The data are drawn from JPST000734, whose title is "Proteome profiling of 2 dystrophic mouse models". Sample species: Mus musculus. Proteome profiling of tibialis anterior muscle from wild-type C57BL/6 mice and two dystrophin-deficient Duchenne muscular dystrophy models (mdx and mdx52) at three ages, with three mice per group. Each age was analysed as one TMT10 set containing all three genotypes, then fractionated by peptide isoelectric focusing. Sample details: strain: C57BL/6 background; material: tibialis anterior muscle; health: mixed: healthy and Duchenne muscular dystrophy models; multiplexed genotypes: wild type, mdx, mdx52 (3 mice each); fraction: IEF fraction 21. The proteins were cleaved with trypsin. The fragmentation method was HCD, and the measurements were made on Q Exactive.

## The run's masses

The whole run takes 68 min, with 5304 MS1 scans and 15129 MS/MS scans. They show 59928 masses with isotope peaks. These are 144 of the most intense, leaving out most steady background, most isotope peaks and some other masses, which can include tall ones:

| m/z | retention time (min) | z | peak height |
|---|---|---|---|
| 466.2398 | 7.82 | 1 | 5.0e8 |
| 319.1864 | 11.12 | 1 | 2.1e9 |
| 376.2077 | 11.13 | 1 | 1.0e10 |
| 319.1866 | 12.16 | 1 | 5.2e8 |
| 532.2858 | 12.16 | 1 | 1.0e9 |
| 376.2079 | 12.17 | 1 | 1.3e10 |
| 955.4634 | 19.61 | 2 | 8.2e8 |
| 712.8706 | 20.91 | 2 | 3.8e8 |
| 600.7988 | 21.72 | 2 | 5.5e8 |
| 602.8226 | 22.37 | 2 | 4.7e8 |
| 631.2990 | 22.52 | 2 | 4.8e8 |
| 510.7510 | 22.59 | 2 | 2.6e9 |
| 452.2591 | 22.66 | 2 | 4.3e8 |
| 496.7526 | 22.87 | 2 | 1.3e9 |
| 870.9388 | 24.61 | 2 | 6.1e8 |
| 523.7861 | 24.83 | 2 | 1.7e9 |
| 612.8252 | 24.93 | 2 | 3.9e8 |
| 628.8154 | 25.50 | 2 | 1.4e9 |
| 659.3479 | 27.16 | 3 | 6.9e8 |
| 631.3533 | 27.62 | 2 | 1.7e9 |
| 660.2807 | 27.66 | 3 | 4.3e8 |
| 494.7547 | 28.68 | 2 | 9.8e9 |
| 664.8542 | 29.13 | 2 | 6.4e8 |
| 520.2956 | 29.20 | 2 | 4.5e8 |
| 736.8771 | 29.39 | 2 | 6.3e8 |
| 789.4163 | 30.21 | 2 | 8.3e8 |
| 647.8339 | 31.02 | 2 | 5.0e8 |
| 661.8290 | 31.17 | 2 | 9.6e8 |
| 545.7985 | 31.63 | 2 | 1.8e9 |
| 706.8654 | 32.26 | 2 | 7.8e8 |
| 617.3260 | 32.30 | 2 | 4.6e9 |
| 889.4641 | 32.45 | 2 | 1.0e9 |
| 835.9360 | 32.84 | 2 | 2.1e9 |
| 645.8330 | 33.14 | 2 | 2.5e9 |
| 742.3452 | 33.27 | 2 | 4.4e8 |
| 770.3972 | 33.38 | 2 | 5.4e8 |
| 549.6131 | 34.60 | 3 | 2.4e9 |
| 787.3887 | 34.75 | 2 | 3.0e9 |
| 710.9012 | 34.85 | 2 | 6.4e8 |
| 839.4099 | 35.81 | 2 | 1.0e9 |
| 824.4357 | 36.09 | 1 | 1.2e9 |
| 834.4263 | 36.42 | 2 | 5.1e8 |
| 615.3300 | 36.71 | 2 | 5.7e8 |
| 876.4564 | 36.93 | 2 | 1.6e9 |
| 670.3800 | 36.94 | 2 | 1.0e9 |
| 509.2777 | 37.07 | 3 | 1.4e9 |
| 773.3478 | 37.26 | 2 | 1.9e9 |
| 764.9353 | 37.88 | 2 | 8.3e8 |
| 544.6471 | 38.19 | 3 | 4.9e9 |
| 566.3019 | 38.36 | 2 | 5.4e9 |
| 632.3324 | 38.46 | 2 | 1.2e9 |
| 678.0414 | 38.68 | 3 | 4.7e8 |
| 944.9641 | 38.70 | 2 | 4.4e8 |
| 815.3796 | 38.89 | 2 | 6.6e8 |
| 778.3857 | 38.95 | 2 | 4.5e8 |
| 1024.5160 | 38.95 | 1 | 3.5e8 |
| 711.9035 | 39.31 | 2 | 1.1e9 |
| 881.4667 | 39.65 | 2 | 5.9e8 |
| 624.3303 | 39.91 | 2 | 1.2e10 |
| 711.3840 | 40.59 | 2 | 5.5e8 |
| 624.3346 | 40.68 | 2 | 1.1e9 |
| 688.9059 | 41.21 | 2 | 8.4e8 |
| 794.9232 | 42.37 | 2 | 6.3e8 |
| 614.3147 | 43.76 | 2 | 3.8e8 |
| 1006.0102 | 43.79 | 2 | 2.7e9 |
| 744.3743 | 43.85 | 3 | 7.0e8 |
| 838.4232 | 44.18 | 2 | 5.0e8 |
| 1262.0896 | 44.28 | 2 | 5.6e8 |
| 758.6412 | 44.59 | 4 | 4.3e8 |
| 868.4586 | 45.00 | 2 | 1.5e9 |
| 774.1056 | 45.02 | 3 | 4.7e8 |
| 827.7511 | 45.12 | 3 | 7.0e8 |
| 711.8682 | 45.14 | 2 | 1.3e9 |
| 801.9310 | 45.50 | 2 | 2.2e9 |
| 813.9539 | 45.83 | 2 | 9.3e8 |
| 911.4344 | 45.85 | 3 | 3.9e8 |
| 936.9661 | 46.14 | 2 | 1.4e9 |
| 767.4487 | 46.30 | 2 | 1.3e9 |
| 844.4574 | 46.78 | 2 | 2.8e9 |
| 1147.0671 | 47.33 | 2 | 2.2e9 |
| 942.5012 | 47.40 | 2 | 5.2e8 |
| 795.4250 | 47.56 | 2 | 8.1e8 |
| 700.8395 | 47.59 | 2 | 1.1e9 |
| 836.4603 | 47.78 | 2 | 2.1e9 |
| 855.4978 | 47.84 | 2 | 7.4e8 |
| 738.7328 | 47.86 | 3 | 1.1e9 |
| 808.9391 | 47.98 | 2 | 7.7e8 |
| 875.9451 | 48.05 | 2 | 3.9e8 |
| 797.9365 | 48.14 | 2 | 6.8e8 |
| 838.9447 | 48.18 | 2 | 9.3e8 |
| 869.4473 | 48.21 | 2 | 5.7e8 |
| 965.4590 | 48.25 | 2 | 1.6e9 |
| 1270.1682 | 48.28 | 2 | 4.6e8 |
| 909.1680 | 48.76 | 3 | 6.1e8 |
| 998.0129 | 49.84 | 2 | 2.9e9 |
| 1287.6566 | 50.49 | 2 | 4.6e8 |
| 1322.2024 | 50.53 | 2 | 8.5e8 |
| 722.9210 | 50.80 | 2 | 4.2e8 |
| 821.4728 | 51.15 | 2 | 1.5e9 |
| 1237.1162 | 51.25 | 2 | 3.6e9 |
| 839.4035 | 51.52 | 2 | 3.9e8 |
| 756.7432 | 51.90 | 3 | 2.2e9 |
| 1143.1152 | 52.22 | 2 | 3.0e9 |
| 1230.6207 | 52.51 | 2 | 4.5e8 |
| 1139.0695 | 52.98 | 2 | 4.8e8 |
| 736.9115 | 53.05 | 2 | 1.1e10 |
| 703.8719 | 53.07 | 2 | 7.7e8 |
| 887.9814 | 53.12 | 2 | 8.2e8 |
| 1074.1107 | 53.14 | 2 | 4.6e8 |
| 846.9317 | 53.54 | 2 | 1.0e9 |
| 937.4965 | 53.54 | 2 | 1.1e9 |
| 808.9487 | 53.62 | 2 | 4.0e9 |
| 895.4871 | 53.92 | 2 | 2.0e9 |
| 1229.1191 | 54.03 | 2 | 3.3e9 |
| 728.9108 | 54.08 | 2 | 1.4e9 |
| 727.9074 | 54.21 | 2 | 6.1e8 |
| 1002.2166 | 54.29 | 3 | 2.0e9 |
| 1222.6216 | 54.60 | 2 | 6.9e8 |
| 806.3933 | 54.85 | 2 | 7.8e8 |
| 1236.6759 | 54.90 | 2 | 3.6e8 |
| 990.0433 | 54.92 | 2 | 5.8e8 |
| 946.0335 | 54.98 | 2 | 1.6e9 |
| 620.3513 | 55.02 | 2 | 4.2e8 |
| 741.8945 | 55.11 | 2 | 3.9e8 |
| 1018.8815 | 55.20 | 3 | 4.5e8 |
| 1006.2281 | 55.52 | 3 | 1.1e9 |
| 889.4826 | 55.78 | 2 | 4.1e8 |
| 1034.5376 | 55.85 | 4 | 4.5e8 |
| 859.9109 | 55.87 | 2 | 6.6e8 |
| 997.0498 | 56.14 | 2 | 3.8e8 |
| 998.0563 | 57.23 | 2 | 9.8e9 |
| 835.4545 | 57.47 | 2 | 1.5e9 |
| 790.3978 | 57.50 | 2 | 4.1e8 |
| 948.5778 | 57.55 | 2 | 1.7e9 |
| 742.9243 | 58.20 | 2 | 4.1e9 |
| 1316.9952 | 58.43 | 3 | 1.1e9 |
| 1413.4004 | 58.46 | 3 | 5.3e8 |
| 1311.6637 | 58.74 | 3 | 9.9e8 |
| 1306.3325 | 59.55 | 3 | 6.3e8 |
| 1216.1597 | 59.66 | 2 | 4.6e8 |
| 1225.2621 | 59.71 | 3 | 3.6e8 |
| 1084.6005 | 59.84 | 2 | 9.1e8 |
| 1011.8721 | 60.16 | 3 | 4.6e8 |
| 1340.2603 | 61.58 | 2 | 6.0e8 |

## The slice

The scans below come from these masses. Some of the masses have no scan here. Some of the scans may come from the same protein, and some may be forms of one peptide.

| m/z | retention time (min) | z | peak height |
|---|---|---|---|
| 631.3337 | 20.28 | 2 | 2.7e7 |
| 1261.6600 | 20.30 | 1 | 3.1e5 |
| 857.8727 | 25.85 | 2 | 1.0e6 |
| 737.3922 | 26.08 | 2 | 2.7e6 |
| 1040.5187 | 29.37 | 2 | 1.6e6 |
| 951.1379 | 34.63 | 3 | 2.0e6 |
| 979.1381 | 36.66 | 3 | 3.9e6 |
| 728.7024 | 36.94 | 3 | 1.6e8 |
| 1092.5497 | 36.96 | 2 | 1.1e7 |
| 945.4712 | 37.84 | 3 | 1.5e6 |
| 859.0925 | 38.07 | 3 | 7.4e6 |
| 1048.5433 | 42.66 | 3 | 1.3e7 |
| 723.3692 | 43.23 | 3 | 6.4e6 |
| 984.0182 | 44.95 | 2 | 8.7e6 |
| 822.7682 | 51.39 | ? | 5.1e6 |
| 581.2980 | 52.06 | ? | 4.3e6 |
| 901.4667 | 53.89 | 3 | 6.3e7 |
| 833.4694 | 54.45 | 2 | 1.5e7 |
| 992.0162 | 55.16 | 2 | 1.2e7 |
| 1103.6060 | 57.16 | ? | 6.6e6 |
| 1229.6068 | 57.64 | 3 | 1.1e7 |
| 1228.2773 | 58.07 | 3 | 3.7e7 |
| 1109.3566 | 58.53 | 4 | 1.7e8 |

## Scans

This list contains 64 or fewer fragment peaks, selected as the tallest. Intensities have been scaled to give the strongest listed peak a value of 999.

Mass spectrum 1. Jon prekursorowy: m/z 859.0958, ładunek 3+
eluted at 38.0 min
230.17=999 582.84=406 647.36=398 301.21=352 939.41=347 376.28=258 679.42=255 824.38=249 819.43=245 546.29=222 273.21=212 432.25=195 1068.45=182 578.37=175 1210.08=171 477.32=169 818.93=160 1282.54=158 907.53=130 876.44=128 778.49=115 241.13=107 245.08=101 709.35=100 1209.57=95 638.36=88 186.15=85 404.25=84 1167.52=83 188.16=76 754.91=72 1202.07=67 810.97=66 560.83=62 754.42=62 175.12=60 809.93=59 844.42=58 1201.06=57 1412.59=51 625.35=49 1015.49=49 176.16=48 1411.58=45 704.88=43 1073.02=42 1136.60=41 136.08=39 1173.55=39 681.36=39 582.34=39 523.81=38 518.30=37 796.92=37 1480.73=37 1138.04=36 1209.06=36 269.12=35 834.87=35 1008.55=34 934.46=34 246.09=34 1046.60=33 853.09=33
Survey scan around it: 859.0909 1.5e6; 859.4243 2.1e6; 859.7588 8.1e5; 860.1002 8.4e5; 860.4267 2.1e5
Sequences that fit:
- [TMT6plex]-AMNYDDEVDETREVTTTK[TMT6plex] (99%)
Fragment annotation:
- Imm-Y, 136.08
- tag ion, 230.17
- DE internal, 245.08
- MN internal, 246.09
- a1, 273.21
- b1, 301.21
- y1, 376.28
- a2, 404.25
- b2, 432.25
- y2, 477.32
- a3, 518.30
- y7-NH3++, 523.81
- b3, 546.29
- y3, 578.37
- y8++, 582.84
- y9-H2O++, 638.36
- y9++, 647.36
- y4, 679.42
- a4, 681.36
- y10++, 704.88
- b4, 709.35
- y11++, 754.42
- y11++ M+1, 754.91
- y5, 778.49
- y12-H2O++, 809.93
- y12++, 818.93
- y12++ M+1, 819.43
- b5, 824.38
- b12++, 834.87
- precursor-H2O+++, 853.09
- y13++, 876.44
- y6, 907.53
- b6, 939.41
- y15++, 1015.49
- y7-NH3, 1046.60
- b7, 1068.45
- y17++, 1138.04
- b8, 1167.52
- b9, 1282.54
- b10, 1411.58
- b10 M+1, 1412.59

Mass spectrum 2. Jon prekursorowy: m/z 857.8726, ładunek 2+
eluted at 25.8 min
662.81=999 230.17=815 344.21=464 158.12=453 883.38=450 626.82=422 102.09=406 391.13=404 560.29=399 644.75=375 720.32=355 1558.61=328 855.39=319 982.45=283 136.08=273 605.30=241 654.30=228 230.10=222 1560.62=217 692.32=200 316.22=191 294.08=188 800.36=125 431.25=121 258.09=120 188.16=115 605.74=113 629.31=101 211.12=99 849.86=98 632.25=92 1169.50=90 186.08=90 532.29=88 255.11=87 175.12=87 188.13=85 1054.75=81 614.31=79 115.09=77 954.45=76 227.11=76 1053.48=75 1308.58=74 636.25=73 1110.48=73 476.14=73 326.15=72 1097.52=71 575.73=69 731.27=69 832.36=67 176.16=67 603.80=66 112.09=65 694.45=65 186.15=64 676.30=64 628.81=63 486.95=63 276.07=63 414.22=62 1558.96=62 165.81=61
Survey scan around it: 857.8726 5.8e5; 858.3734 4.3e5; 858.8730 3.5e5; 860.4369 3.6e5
Sequences that fit:
- [TMT6plex]-NSEC[Carbamidomethyl]YVARDPC[Carbamidomethyl]D (99%)
Fragment annotation:
- Imm-R-NH3, 112.09
- Imm-Y, 136.08
- PC[Carbamidomethyl]-CO internal, 230.10
- tag ion, 230.17
- PC[Carbamidomethyl] internal, 258.09
- y2-H2O, 276.07
- y2, 294.08
- a1, 316.22
- b1, 344.21
- y3, 391.13
- b2-NH3, 414.22
- b2, 431.25
- a3, 532.29
- b3, 560.29
- b8++, 605.30
- b9-NH3++, 654.30
- b9++, 662.81
- a4, 692.32
- b4, 720.32
- y7, 832.36
- a5, 855.39
- b5, 883.38
- b6, 982.45
- b7, 1053.48

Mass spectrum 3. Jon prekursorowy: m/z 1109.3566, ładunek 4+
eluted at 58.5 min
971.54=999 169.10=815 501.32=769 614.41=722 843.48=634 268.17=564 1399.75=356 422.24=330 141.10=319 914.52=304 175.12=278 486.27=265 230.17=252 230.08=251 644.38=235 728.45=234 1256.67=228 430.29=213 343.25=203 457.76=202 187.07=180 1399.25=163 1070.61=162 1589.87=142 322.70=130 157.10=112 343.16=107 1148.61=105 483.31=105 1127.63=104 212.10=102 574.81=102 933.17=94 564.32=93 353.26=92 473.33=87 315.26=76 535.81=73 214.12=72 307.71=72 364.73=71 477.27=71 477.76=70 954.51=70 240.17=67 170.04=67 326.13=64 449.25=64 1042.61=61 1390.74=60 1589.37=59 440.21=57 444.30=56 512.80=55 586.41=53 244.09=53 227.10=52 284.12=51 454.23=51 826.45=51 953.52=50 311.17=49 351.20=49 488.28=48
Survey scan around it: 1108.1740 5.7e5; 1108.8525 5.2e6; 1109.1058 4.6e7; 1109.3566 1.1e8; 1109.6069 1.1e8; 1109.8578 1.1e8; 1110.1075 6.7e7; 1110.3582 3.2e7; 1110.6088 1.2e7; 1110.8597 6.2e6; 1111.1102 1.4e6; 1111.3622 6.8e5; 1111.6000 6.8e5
Sequences that fit:
- [TMT6plex]-ISAINDAGVGEPAVIPNVEIVEK[TMT6plex]EVAPDFELDAELRR picked at isotope +1 (90%)
Fragment annotation:
- PA-CO internal, 141.10
- GV internal, 157.10
- PA internal, 169.10
- y1, 175.12
- DA internal, 187.07
- PN internal, 212.10
- NV internal, 214.12
- EP internal, 227.10
- ND internal, 230.08
- tag ion, 230.17
- DAG internal, 244.09
- PAV internal, 268.17
- GEP internal, 284.12
- PNV internal, 311.17
- a1, 315.26
- y5++, 322.70
- IND internal, 343.16
- b1, 343.25
- b2, 430.29
- PNVE internal, 440.21
- y3, 444.30
- y11+++, 454.23
- a3, 473.33
- b3-H2O, 483.31
- b3, 501.32
- y9++, 574.81
- a4, 586.41
- b4, 614.41
- y5, 644.38
- b5, 728.45
- b6-NH3, 826.45
- b6, 843.48
- b7, 914.52
- y22+++, 933.17
- b8-H2O, 953.52
- b8-NH3, 954.51
- b8, 971.54
- a9, 1042.61
- b9, 1070.61
- b10, 1127.63
- y9, 1148.61
- b11, 1256.67
- y22-NH3++, 1390.74
- y22++, 1399.25
- y22++ M+1, 1399.75
- y26++, 1589.37
- y26++ M+1, 1589.87

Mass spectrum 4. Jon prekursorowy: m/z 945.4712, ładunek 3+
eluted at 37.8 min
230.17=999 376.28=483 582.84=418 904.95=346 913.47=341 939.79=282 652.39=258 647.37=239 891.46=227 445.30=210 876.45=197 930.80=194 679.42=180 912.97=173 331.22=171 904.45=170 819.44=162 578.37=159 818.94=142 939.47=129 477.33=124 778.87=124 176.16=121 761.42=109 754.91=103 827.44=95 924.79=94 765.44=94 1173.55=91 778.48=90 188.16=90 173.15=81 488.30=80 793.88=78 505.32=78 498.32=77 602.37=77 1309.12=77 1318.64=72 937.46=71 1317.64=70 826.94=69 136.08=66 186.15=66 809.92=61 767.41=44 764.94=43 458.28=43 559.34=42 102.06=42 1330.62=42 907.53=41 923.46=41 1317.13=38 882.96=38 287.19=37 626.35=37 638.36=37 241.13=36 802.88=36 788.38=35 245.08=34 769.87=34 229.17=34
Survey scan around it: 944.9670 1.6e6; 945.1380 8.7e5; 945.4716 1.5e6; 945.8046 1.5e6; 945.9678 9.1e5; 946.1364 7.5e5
Sequences that fit:
- [TMT6plex]-TRAMN[Deamidated]YDDEVDETREVTTTK[TMT6plex] picked at isotope +1 (80%)
- [TMT6plex]-TRAMNYDDEVDETREVTTTK[TMT6plex] picked at isotope +2 (10%)
Either deamidation, or the instrument picked a heavier isotope.
Fragment annotation under the best match:
- Imm-E, 102.06
- Imm-Y, 136.08
- tag ion, 230.17
- b1, 331.22
- y1, 376.28
- y2, 477.33
- y3, 578.37
- y8++, 582.84
- y9-H2O++, 638.36
- y9++, 647.37
- y4, 679.42
- y5, 778.48
- y12-H2O++, 809.92
- y12++, 818.94
- y12++ M+1, 819.44
- y13++, 876.45
- y6, 907.53
- precursor-NH3+++, 939.47
- precursor-NH3+++ M+1, 939.79

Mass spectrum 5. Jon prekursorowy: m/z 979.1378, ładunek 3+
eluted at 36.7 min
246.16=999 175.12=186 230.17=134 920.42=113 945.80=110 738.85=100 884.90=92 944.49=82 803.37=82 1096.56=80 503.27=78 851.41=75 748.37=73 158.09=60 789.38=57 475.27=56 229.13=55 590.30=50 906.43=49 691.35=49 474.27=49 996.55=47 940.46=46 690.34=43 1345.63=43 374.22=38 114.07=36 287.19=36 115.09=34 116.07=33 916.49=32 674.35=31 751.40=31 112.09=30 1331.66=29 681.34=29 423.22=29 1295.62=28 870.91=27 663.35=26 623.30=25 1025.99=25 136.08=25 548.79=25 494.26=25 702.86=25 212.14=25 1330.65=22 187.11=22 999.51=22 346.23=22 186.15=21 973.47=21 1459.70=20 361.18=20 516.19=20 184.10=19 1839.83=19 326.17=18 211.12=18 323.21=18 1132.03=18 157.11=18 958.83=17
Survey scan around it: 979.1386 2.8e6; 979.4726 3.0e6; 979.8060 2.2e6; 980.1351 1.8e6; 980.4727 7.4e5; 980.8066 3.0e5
Sequences that fit:
- [TMT6plex]-GSESTGPVTC[Carbamidomethyl]RDEYAPPK[Succinyl]AELDAR (85%)
Fragment annotation:
- Imm-R-NH3, 112.09
- Imm-Y, 136.08
- y1-H2O, 157.11
- y1-NH3, 158.09
- y1, 175.12
- y2-NH3, 229.13
- tag ion, 230.17
- y2, 246.16
- b1, 287.19
- PK[Succinyl] internal, 326.17
- a2, 346.23
- y3, 361.18
- b2, 374.22
- PPK[Succinyl] internal, 423.22
- y4, 474.27
- a3, 475.27
- APPK[Succinyl] internal, 494.26
- b3, 503.27
- y9++, 548.79
- b4, 590.30
- PPK[Succinyl]AE internal, 623.30
- a5, 663.35
- y6, 674.35
- b11++, 681.34
- b5, 691.35
- b12++, 738.85
- b6, 748.37
- b13++, 803.37
- b14++, 884.90
- a8, 916.49
- b15++, 920.42
- b8, 944.49
- precursor-NH3+++, 973.47
- y8, 999.51
- y9, 1096.56
- y11, 1330.65
- y11 M+1, 1331.66
- b22++, 1345.63
- y12, 1459.70
- b15, 1839.83

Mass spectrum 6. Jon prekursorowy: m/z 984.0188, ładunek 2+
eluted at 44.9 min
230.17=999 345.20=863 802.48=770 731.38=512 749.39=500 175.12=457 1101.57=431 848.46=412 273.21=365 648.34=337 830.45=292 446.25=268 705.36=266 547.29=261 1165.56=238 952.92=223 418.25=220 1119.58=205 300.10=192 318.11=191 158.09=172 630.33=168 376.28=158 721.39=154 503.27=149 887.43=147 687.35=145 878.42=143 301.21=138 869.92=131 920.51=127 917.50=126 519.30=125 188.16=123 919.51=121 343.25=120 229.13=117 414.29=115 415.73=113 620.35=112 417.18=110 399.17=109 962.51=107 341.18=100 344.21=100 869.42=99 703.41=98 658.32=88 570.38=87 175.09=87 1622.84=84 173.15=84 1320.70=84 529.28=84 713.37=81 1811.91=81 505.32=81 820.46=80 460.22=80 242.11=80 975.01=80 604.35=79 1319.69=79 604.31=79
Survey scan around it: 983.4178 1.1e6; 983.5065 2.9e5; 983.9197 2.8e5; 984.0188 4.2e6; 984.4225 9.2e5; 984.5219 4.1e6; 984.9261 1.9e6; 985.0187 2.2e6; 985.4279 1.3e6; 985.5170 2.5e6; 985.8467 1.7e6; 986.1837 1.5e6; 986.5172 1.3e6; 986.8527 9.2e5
Sequences that fit:
- [TMT6plex]-DTTTTVW[Oxidation]DVVSATVAR (90%)
Fragment annotation:
- y1-NH3, 158.09
- y1, 175.12
- y2-NH3, 229.13
- tag ion, 230.17
- W[Oxidation]D internal, 318.11
- b1, 345.20
- VW[Oxidation]D internal, 417.18
- a2, 418.25
- b2, 446.25
- a3, 519.30
- b3-H2O, 529.28
- b3, 547.29
- y6, 604.35
- a4, 620.35
- b4-H2O, 630.33
- b4, 648.34
- y7, 703.41
- a5, 721.39
- b5-H2O, 731.38
- b5, 749.39
- y8, 802.48
- a6, 820.46
- b6-H2O, 830.45
- b6, 848.46
- y9, 917.50
- precursor-H2O++, 975.01
- y10-H2O, 1101.57
- y10, 1119.58
- b8, 1165.56
- y12, 1319.69
- y12 M+1, 1320.70

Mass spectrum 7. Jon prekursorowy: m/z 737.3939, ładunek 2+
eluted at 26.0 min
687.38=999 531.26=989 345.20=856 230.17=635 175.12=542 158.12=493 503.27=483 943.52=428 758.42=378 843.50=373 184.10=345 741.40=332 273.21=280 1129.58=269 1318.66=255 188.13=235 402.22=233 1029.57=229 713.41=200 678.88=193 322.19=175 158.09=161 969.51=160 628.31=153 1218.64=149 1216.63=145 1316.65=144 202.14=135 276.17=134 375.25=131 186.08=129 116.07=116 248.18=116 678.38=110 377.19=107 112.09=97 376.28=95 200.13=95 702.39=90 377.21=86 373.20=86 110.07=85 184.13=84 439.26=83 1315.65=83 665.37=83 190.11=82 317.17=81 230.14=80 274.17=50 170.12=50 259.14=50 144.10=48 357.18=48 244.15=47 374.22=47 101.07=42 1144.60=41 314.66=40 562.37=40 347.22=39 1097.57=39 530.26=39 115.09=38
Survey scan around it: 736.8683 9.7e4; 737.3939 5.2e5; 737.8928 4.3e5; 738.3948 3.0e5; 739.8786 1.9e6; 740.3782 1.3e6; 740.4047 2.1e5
Sequences that fit:
- [TMT6plex]-DGEPLK[Succinyl]QTTR (90%)
Fragment annotation:
- Imm-Q, 101.07
- Imm-R-NH3, 112.09
- y1-NH3, 158.09
- y1, 175.12
- tag ion, 230.17
- y2-NH3, 259.14
- y2, 276.17
- b1, 345.20
- a2, 374.22
- y3, 377.21
- b2, 402.22
- PLK[Succinyl] internal, 439.26
- a3, 503.27
- b3, 531.26
- b4, 628.31
- a5, 713.41
- b5, 741.40
- y7, 943.52
- b6, 969.51
- b7, 1097.57
- y9, 1129.58

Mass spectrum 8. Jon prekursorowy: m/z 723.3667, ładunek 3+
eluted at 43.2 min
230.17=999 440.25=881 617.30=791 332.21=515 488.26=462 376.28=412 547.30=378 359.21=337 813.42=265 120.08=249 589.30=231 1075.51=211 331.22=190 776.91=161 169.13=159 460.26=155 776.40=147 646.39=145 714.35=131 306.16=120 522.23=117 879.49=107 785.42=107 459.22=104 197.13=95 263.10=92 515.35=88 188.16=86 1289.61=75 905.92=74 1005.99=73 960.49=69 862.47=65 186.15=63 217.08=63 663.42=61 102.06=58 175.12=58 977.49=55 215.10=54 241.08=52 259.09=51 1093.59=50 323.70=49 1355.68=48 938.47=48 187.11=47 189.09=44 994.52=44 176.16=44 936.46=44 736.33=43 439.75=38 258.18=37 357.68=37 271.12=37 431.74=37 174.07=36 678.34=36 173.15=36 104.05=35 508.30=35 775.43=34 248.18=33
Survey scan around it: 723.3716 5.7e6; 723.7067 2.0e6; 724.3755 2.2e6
Sequences that fit:
- [TMT6plex]-EEEPVFDVDSEMRK[TMT6plex] (90%)
Fragment annotation:
- Imm-E, 102.06
- Imm-M, 104.05
- Imm-F, 120.08
- PV-CO internal, 169.13
- DV-CO internal, 187.11
- SE-CO internal, 189.09
- PV internal, 197.13
- DV internal, 215.10
- SE internal, 217.08
- tag ion, 230.17
- EE-H2O internal, 241.08
- y2-NH3++, 258.18
- EE internal, 259.09
- FD internal, 263.10
- y3-NH3++, 323.70
- a1, 331.22
- y3++, 332.21
- b1, 359.21
- y1, 376.28
- y5-NH3++, 431.74
- y5++, 440.25
- PVFD internal, 459.22
- a2, 460.26
- b2, 488.26
- y2-NH3, 515.35
- y7++, 547.30
- a3, 589.30
- b3, 617.30
- y3-NH3, 646.39
- y3, 663.42
- y9++, 678.34
- b4, 714.35
- y4-NH3, 775.43
- y11++, 776.40
- y11++ M+1, 776.91
- a5, 785.42
- b5, 813.42
- y5-NH3, 862.47
- y5, 879.49
- b6, 960.49
- y6-NH3, 977.49
- y6, 994.52
- b7, 1075.51
- y7, 1093.59
- b9, 1289.61
- y9, 1355.68

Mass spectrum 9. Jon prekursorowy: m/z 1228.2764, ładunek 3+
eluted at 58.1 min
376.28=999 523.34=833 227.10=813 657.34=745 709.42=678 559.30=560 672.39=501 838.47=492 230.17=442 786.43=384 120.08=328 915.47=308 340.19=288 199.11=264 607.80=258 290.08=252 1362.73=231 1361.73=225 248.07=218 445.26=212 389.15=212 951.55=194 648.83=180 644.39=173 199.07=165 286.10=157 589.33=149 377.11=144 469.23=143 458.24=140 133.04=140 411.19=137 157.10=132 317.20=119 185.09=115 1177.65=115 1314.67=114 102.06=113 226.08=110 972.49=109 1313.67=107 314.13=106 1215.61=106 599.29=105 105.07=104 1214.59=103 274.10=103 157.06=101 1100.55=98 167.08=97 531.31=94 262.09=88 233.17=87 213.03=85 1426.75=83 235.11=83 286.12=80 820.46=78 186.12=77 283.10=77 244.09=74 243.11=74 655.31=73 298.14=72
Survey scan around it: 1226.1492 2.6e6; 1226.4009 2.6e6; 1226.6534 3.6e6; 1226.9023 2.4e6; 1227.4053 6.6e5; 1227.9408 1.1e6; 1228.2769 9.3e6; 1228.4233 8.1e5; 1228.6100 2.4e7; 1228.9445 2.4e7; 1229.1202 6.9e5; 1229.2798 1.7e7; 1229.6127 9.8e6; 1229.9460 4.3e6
Sequences that fit:
- [TMT6plex]-SQNINEGQNVLFSC[Carbamidomethyl]EVSGEPSPEIEWFK[TMT6plex] (99%)
Fragment annotation:
- Imm-E, 102.06
- Imm-F, 120.08
- Imm-C(cam), 133.04
- PS-CO internal, 157.10
- PS-H2O internal, 167.08
- PS internal, 185.09
- EP-CO internal, 199.11
- NE-H2O internal, 226.08
- EP internal, 227.10
- tag ion, 230.17
- FS internal, 235.11
- QN internal, 243.11
- NE internal, 244.09
- SC[Carbamidomethyl] internal, 248.07
- C[Carbamidomethyl]E-CO internal, 262.09
- SGE internal, 274.10
- C[Carbamidomethyl]E internal, 290.08
- EPS internal, 314.13
- b1, 317.20
- PEI internal, 340.19
- y1, 376.28
- C[Carbamidomethyl]EV internal, 389.15
- EPSP internal, 411.19
- b2, 445.26
- PEIE internal, 469.23
- y2, 523.34
- a3, 531.31
- b3, 559.30
- y7++, 589.33
- a4, 644.39
- PEIEW internal, 655.31
- b4, 672.39
- y3, 709.42
- b5, 786.43
- y4-H2O, 820.46
- y4, 838.47
- b6, 915.47
- y5, 951.55
- b7, 972.49
- b8, 1100.55
- y7, 1177.65
- b9, 1214.59
- b10, 1313.67
- b10 M+1, 1314.67
- y9, 1361.73
- y9 M+1, 1362.73
- b11, 1426.75

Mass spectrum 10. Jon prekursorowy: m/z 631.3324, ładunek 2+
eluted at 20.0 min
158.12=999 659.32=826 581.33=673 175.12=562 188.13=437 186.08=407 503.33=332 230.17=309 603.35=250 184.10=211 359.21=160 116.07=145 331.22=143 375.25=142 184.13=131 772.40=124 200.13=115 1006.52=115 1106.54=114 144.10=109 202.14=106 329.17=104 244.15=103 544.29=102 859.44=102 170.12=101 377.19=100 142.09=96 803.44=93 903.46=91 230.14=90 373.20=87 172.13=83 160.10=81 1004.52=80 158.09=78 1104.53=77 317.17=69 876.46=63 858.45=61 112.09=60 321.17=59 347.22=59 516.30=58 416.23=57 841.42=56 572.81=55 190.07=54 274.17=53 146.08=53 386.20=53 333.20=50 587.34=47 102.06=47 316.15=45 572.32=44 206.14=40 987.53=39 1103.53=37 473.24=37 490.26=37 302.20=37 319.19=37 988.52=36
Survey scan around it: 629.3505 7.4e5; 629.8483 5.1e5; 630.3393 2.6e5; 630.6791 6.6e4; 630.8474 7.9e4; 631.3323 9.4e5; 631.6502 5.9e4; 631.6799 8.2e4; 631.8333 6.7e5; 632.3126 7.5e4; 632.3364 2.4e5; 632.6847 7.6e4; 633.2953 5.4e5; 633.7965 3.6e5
Sequences that fit:
- [TMT6plex]-EGQDISK[Succinyl]R (90%)
Fragment annotation:
- Imm-E, 102.06
- Imm-R-NH3, 112.09
- y1-NH3, 158.09
- y1, 175.12
- tag ion, 230.17
- DIS internal, 316.15
- a1, 331.22
- b1, 359.21
- y2-NH3, 386.20
- b2, 416.23
- y3-NH3, 473.24
- y3, 490.26
- a3, 516.30
- b3, 544.29
- y4, 603.35
- b4, 659.32
- b5, 772.40
- b6-H2O, 841.42
- b6, 859.44
- y7, 903.46

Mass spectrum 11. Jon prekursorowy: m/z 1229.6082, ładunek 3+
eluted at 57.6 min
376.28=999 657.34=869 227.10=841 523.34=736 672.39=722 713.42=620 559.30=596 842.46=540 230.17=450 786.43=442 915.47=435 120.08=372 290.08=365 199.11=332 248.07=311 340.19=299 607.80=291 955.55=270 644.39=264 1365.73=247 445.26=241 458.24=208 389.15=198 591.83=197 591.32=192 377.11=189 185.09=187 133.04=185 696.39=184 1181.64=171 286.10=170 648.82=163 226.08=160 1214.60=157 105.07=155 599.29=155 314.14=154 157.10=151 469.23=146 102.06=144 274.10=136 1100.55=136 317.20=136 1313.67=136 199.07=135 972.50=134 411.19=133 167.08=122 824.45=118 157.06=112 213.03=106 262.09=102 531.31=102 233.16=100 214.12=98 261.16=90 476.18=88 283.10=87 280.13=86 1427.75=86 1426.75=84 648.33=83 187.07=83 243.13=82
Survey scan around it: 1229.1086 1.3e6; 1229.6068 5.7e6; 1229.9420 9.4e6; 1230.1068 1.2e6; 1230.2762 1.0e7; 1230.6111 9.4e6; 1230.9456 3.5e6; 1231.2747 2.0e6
Compared with scan 9, this peptide measures about 4.00 Da heavier. The peaks in common include scan 9's b6, b7, b8, b9, b10, b11, y1 and y2. Shifted by that mass, divided by the ion's charge: that scan's y3 to 713.42, y4 to 842.46, y5 to 955.55, y7 to 1181.64, y7++ to 591.32.
Sequences that fit:
- [TMT6plex]-SQNINEGQNVLFSC[Carbamidomethyl]EVSGEPSPEIEW[Trp->Kynurenin]FK[TMT6plex] (90%)
Fragment annotation:
- Imm-E, 102.06
- Imm-F, 120.08
- Imm-C(cam), 133.04
- PS-CO internal, 157.10
- PS-H2O internal, 167.08
- PS internal, 185.09
- EG internal, 187.07
- EP-CO internal, 199.11
- NV internal, 214.12
- EP internal, 227.10
- tag ion, 230.17
- LF-CO internal, 233.16
- EI internal, 243.13
- SC[Carbamidomethyl] internal, 248.07
- LF internal, 261.16
- C[Carbamidomethyl]E-CO internal, 262.09
- SGE internal, 274.10
- C[Carbamidomethyl]E internal, 290.08
- EPS internal, 314.14
- b1, 317.20
- PEI internal, 340.19
- y1, 376.28
- C[Carbamidomethyl]EV internal, 389.15
- EPSP internal, 411.19
- b2, 445.26
- PEIE internal, 469.23
- SC[Carbamidomethyl]EV internal, 476.18
- y2, 523.34
- a3, 531.31
- b3, 559.30
- y7++, 591.32
- y7++ M+1, 591.83
- a4, 644.39
- b4, 672.39
- y3-NH3, 696.39
- y3, 713.42
- b5, 786.43
- y4-H2O, 824.45
- y4, 842.46
- b6, 915.47
- y5, 955.55
- b7, 972.50
- b8, 1100.55
- y7, 1181.64
- b9, 1214.60
- b10, 1313.67
- y9, 1365.73
- b11, 1426.75
- b11 M+1, 1427.75

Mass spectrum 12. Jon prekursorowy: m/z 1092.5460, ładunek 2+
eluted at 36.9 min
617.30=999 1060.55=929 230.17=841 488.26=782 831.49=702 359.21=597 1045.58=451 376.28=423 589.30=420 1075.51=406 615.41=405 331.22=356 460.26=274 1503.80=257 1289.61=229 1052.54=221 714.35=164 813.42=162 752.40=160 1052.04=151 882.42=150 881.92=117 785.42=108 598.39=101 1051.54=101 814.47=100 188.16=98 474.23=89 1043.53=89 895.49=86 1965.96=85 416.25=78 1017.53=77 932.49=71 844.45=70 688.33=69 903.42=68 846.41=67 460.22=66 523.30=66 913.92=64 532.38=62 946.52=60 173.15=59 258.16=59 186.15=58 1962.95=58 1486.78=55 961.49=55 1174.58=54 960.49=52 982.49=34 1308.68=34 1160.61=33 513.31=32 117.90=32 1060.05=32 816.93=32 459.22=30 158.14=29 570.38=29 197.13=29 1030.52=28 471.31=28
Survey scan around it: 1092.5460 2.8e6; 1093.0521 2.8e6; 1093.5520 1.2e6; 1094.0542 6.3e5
Against scan 8, this peptide measures about 16.00 Da heavier. Recurring here: that scan's b2, b3, b4, b5, b6, b7, b9 and y1. Moved by the same mass: scan 8's y5 to 895.49.
Sequences that fit:
- [TMT6plex]-EEEPVFDVDSEM[Oxidation]RK[TMT6plex] (99%)
Fragment annotation:
- PV internal, 197.13
- tag ion, 230.17
- a1, 331.22
- b1, 359.21
- y1, 376.28
- PVFD internal, 459.22
- a2, 460.26
- b2, 488.26
- y2, 532.38
- a3, 589.30
- y3-CH4SO, 615.41
- b3, 617.30
- b4, 714.35
- a5, 785.42
- b5, 813.42
- y5-CH4SO, 831.49
- y5, 895.49
- a6, 932.49
- y6-CH4SO, 946.52
- b6, 960.49
- b6 M+1, 961.49
- y7-CH4SO, 1045.58
- precursor-CH4SO++, 1060.55
- b7, 1075.51
- y8-CH4SO, 1160.61
- b8, 1174.58
- b9, 1289.61
- y11-CH4SO, 1503.80

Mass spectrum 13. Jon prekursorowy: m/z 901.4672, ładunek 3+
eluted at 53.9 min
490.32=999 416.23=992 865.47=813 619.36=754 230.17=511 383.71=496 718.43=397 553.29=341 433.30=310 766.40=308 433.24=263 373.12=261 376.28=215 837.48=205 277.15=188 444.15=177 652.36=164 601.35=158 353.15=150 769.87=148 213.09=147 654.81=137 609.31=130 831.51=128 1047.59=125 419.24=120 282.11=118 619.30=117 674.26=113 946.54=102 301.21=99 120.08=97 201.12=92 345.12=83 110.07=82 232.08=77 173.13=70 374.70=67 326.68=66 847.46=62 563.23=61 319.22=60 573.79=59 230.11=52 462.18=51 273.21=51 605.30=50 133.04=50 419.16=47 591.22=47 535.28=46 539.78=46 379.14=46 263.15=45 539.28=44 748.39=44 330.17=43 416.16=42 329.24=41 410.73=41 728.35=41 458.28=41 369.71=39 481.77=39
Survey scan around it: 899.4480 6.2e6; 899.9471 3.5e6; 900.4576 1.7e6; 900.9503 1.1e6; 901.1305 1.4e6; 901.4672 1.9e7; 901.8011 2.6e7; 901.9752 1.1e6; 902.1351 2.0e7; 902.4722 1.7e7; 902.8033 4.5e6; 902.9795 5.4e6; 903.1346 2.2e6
Sequences that fit:
- [TMT6plex]-AN[Deamidated]HVNVPDC[Carbamidomethyl]AFTVTDLVEGGK[TMT6plex] (99%)
Fragment annotation:
- Imm-H, 110.07
- Imm-F, 120.08
- Imm-C(cam), 133.04
- TV-CO internal, 173.13
- TV internal, 201.12
- PD internal, 213.09
- tag ion, 230.17
- C[Carbamidomethyl]A internal, 232.08
- a1, 273.21
- b3++, 277.15
- b1, 301.21
- b4++, 326.68
- TDL internal, 330.17
- PDC[Carbamidomethyl] internal, 373.12
- b5-H2O++, 374.70
- y1, 376.28
- C[Carbamidomethyl]AF internal, 379.14
- b5++, 383.71
- b2, 416.23
- b6++, 433.24
- y2, 433.30
- PDC[Carbamidomethyl]A internal, 444.15
- b7++, 481.77
- y3, 490.32
- b3-H2O, 535.28
- b8++, 539.28
- b8++ M+1, 539.78
- b3, 553.29
- PDC[Carbamidomethyl]AF internal, 591.22
- y4-H2O, 601.35
- b9++, 619.30
- y4, 619.36
- b4, 652.36
- b10++, 654.81
- y5, 718.43
- b11++, 728.35
- b5-H2O, 748.39
- b5, 766.40
- b12-H2O++, 769.87
- y6, 831.51
- a6, 837.48
- b6-H2O, 847.46
- b6, 865.47
- y7, 946.54
- y8, 1047.59

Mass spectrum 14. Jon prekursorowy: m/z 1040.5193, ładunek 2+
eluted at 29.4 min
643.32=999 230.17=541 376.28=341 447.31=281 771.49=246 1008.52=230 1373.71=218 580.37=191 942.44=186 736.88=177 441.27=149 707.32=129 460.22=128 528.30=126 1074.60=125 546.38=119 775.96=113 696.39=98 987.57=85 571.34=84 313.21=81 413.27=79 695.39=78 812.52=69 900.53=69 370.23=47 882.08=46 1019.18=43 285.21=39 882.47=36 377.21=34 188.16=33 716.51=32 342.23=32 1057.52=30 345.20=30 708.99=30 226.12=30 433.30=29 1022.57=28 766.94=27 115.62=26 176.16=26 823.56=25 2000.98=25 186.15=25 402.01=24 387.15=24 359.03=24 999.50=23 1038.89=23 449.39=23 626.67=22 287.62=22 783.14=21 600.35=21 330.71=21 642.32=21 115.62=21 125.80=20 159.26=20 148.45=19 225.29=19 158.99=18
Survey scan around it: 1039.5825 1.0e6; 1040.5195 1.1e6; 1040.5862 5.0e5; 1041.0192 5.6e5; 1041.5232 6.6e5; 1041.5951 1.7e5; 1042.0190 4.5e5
Sequences that fit: none found

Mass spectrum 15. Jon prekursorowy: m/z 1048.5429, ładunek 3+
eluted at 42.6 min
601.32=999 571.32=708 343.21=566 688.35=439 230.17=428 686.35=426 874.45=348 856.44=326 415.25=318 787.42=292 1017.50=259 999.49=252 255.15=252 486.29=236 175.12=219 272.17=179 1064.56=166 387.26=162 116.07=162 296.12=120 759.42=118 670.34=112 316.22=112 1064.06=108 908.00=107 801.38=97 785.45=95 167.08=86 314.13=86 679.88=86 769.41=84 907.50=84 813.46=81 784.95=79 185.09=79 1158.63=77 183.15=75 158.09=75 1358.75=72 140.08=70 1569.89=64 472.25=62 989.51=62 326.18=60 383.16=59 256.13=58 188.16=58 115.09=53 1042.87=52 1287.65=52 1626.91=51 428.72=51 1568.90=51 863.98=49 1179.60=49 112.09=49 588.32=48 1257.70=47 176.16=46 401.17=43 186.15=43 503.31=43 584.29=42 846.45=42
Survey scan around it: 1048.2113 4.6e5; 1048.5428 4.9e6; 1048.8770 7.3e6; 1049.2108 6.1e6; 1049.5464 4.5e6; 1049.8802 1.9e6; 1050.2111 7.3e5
Sequences that fit:
- [TMT6plex]-NAADSVSE[Methyl]PSESTGPITVK[TMT6plex]DDVEAPR (90%)
Fragment annotation:
- Imm-R-NH3, 112.09
- y1-NH3, 158.09
- PS-H2O internal, 167.08
- y1, 175.12
- PS internal, 185.09
- tag ion, 230.17
- y2-NH3, 255.15
- TGP internal, 256.13
- y2, 272.17
- PSE-H2O internal, 296.12
- PSE internal, 314.13
- a1, 316.22
- y3-NH3, 326.18
- y3, 343.21
- a2, 387.26
- PSES internal, 401.17
- b2, 415.25
- y4, 472.25
- b3, 486.29
- y5, 571.32
- b4-NH3, 584.29
- K[TMT6plex]DD internal, 588.32
- b4, 601.32
- b5-H2O, 670.34
- y10++, 679.88
- y6, 686.35
- b5, 688.35
- a6, 759.42
- b6-H2O, 769.41
- y12++, 784.95
- y12++ M+1, 785.45
- b6, 787.42
- y7, 801.38
- y13++, 813.46
- a7, 846.45
- b7-H2O, 856.44
- y14++, 863.98
- b7, 874.45
- y15++, 907.50
- y15++ M+1, 908.00
- a8, 989.51
- b8-H2O, 999.49
- b8, 1017.50
- precursor-NH3+++, 1042.87
- y18++, 1064.06
- y18++ M+1, 1064.56
- y8, 1158.63
- y9, 1257.70
- y10, 1358.75
- y12, 1568.90
- y12 M+1, 1569.89

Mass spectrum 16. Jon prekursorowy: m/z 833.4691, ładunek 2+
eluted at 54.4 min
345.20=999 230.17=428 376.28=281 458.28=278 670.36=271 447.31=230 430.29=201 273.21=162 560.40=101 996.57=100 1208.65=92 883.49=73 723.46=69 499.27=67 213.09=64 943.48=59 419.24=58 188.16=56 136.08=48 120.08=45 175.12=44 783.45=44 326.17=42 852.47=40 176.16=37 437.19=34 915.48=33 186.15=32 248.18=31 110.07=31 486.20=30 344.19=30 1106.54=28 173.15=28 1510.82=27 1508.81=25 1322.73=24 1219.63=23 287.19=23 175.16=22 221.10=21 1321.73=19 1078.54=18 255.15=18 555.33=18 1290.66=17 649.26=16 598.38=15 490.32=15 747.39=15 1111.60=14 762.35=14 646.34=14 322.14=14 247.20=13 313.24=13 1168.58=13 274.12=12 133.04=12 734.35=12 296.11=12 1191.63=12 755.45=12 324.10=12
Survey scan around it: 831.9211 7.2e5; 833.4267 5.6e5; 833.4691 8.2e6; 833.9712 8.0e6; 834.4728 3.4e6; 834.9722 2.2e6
Sequences that fit:
- [TMT6plex]-DLPDLC[Carbamidomethyl]YLAK[TMT6plex] (99%)
Fragment annotation:
- Imm-C(cam), 133.04
- Imm-Y, 136.08
- PD internal, 213.09
- tag ion, 230.17
- LC[Carbamidomethyl] internal, 274.12
- C[Carbamidomethyl]Y-CO internal, 296.11
- C[Carbamidomethyl]Y internal, 324.10
- LPD internal, 326.17
- b1, 345.20
- y1, 376.28
- a2, 430.29
- LC[Carbamidomethyl]Y internal, 437.19
- y2, 447.31
- b2, 458.28
- PDLC[Carbamidomethyl] internal, 486.20
- b3, 555.33
- y3, 560.40
- PDLC[Carbamidomethyl]Y internal, 649.26
- b4, 670.36
- y4, 723.46
- a5, 755.45
- PDLC[Carbamidomethyl]YL internal, 762.35
- b5, 783.45
- y5, 883.49
- b6, 943.48
- y6, 996.57
- a7, 1078.54
- b7, 1106.54
- y7, 1111.60
- y8-NH3, 1191.63
- y8, 1208.65
- b8, 1219.63
- b9, 1290.66
- y9, 1321.73
- y9 M+1, 1322.73
Probable second peptide in the scan: [TMT6plex]-GPDFTPAFADFPR [z=2] - y1 175.12, y3 419.24, b3 499.27, b4 646.34, b5 747.39, b7 915.48, y10 1168.58

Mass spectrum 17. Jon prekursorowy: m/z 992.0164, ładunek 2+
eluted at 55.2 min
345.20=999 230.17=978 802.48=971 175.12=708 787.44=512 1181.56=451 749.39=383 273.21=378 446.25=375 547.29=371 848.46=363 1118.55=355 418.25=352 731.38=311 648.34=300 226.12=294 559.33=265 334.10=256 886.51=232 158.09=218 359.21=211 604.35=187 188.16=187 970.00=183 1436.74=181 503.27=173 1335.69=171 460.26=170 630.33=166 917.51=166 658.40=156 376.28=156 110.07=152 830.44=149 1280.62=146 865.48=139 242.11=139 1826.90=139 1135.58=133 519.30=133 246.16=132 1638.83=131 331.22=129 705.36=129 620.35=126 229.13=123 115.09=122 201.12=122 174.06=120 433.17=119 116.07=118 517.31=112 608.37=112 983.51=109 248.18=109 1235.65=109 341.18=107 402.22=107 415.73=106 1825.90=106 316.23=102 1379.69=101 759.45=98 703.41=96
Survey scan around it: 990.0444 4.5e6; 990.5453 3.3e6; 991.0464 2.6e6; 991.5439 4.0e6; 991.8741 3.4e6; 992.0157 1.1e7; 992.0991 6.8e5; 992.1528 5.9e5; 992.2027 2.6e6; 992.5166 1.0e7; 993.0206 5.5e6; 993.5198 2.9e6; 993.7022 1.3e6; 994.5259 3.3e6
Compared with scan 6, the neutral mass is about 16.00 Da heavier. Shared peaks include that scan's b3, b4, b5, b6, y1, y7, y8 and y9. Shifted by that mass: that scan's b8 to 1181.56, y10 to 1135.58, y12 to 1335.69.
Sequences that fit:
- [TMT6plex]-DTTTTVW[Dioxidation]DVVSATVAR (90%)
Fragment annotation:
- y1-NH3, 158.09
- y1, 175.12
- TV internal, 201.12
- y2-NH3, 229.13
- tag ion, 230.17
- y2, 246.16
- W[Dioxidation]D internal, 334.10
- b1, 345.20
- a2, 418.25
- VW[Dioxidation]D internal, 433.17
- b2, 446.25
- y5, 517.31
- a3, 519.30
- b3, 547.29
- a4, 620.35
- b4-H2O, 630.33
- b4, 648.34
- y7, 703.41
- b5-H2O, 731.38
- b5, 749.39
- y8, 802.48
- b6-H2O, 830.44
- b6, 848.46
- y9, 917.51
- precursor-NH3++, 983.51
- y10-NH3, 1118.55
- y10, 1135.58
- b8, 1181.56
- b9, 1280.62
- y12, 1335.69
- b10, 1379.69
- y13, 1436.74

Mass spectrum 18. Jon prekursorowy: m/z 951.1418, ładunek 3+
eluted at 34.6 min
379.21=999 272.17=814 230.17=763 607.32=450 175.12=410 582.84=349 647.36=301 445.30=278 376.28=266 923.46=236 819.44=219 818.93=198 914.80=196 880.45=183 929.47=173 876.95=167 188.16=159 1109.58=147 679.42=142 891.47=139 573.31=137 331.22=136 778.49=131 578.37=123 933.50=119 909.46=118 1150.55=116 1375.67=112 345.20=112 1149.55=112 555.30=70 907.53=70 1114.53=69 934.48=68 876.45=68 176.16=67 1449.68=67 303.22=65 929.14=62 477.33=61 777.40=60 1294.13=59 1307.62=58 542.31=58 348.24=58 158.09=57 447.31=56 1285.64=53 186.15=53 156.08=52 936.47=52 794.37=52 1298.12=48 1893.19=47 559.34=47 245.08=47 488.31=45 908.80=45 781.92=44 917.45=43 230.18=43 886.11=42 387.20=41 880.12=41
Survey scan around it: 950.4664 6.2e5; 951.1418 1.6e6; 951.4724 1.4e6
Sequences that fit:
- [TMT6plex]-TRAM[Oxidation]NYDDEVDETREVTTTK[TMT6plex] picked at isotope +3 (99%)
Fragment annotation:
- tag ion, 230.17
- a1, 303.22
- b1, 331.22
- y1, 376.28
- ETR internal, 387.20
- y2, 477.33
- y3, 578.37
- y8++, 582.84
- y9++, 647.36
- y4, 679.42
- y5, 778.49
- y12++, 818.93
- b5, 819.44
- y13++, 876.45
- y13++ M+1, 876.95
- y6, 907.53

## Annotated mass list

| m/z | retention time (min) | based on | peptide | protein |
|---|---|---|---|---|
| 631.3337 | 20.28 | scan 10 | [TMT6plex]-EGQDISK[Succinyl]R | Ttn |
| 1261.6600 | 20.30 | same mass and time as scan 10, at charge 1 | [TMT6plex]-EGQDISK[Succinyl]R | Ttn |
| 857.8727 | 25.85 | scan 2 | [TMT6plex]-NSEC[Carbamidomethyl]YVARDPC[Carbamidomethyl]D | Ttn |
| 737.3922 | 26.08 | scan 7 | [TMT6plex]-DGEPLK[Succinyl]QTTR | Ttn |
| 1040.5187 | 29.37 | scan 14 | unassigned | - |
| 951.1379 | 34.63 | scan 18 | [TMT6plex]-TRAM[Oxidation]NYDDEVDETREVTTTK[TMT6plex] picked at isotope +3 | Ttn |
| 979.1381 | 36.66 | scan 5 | [TMT6plex]-GSESTGPVTC[Carbamidomethyl]RDEYAPPK[Succinyl]AELDAR | Ttn |
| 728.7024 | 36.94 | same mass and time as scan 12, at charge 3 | [TMT6plex]-EEEPVFDVDSEM[Oxidation]RK[TMT6plex] | Ttn |
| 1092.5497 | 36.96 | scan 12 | [TMT6plex]-EEEPVFDVDSEM[Oxidation]RK[TMT6plex] | Ttn |
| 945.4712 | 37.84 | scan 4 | [TMT6plex]-TRAMN[Deamidated]YDDEVDETREVTTTK[TMT6plex] picked at isotope +1 (uncertain) | Ttn |
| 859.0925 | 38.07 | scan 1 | [TMT6plex]-AMNYDDEVDETREVTTTK[TMT6plex] | Ttn |
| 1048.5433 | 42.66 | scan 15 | [TMT6plex]-NAADSVSE[Methyl]PSESTGPITVK[TMT6plex]DDVEAPR | Ttn |
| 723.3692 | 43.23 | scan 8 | [TMT6plex]-EEEPVFDVDSEMRK[TMT6plex] | Ttn |
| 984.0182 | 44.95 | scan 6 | [TMT6plex]-DTTTTVW[Oxidation]DVVSATVAR | Ttn |
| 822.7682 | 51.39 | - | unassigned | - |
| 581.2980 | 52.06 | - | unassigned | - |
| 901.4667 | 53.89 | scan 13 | [TMT6plex]-AN[Deamidated]HVNVPDC[Carbamidomethyl]AFTVTDLVEGGK[TMT6plex] | Ttn |
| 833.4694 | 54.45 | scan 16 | [TMT6plex]-DLPDLC[Carbamidomethyl]YLAK[TMT6plex] | Ttn |
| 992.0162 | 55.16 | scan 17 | [TMT6plex]-DTTTTVW[Dioxidation]DVVSATVAR | Ttn |
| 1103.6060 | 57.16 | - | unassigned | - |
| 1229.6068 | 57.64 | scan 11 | [TMT6plex]-SQNINEGQNVLFSC[Carbamidomethyl]EVSGEPSPEIEW[Trp->Kynurenin]FK[TMT6plex] | Ttn |
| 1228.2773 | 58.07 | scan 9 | [TMT6plex]-SQNINEGQNVLFSC[Carbamidomethyl]EVSGEPSPEIEWFK[TMT6plex] | Ttn |
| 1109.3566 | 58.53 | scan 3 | [TMT6plex]-ISAINDAGVGEPAVIPNVEIVEK[TMT6plex]EVAPDFELDAELRR picked at isotope +1 | Ttn |

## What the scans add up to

- Scans 1, 2, 3, 4, 5, 6, 7, 8, 9, 10, 11, 12, 13, 15, 16, 17 and 18: 13 peptides of Titin (Ttn, A2ASS6). These scans cover residues 21775-21784, 22112-22132, 22537-22573, 25153-25168, 25300-25311, 26137-26146, 27552-27577, 27970-27983, 30817-30840, 31962-31969, 33008-33027 and 34931-34958 of its 35213 residues.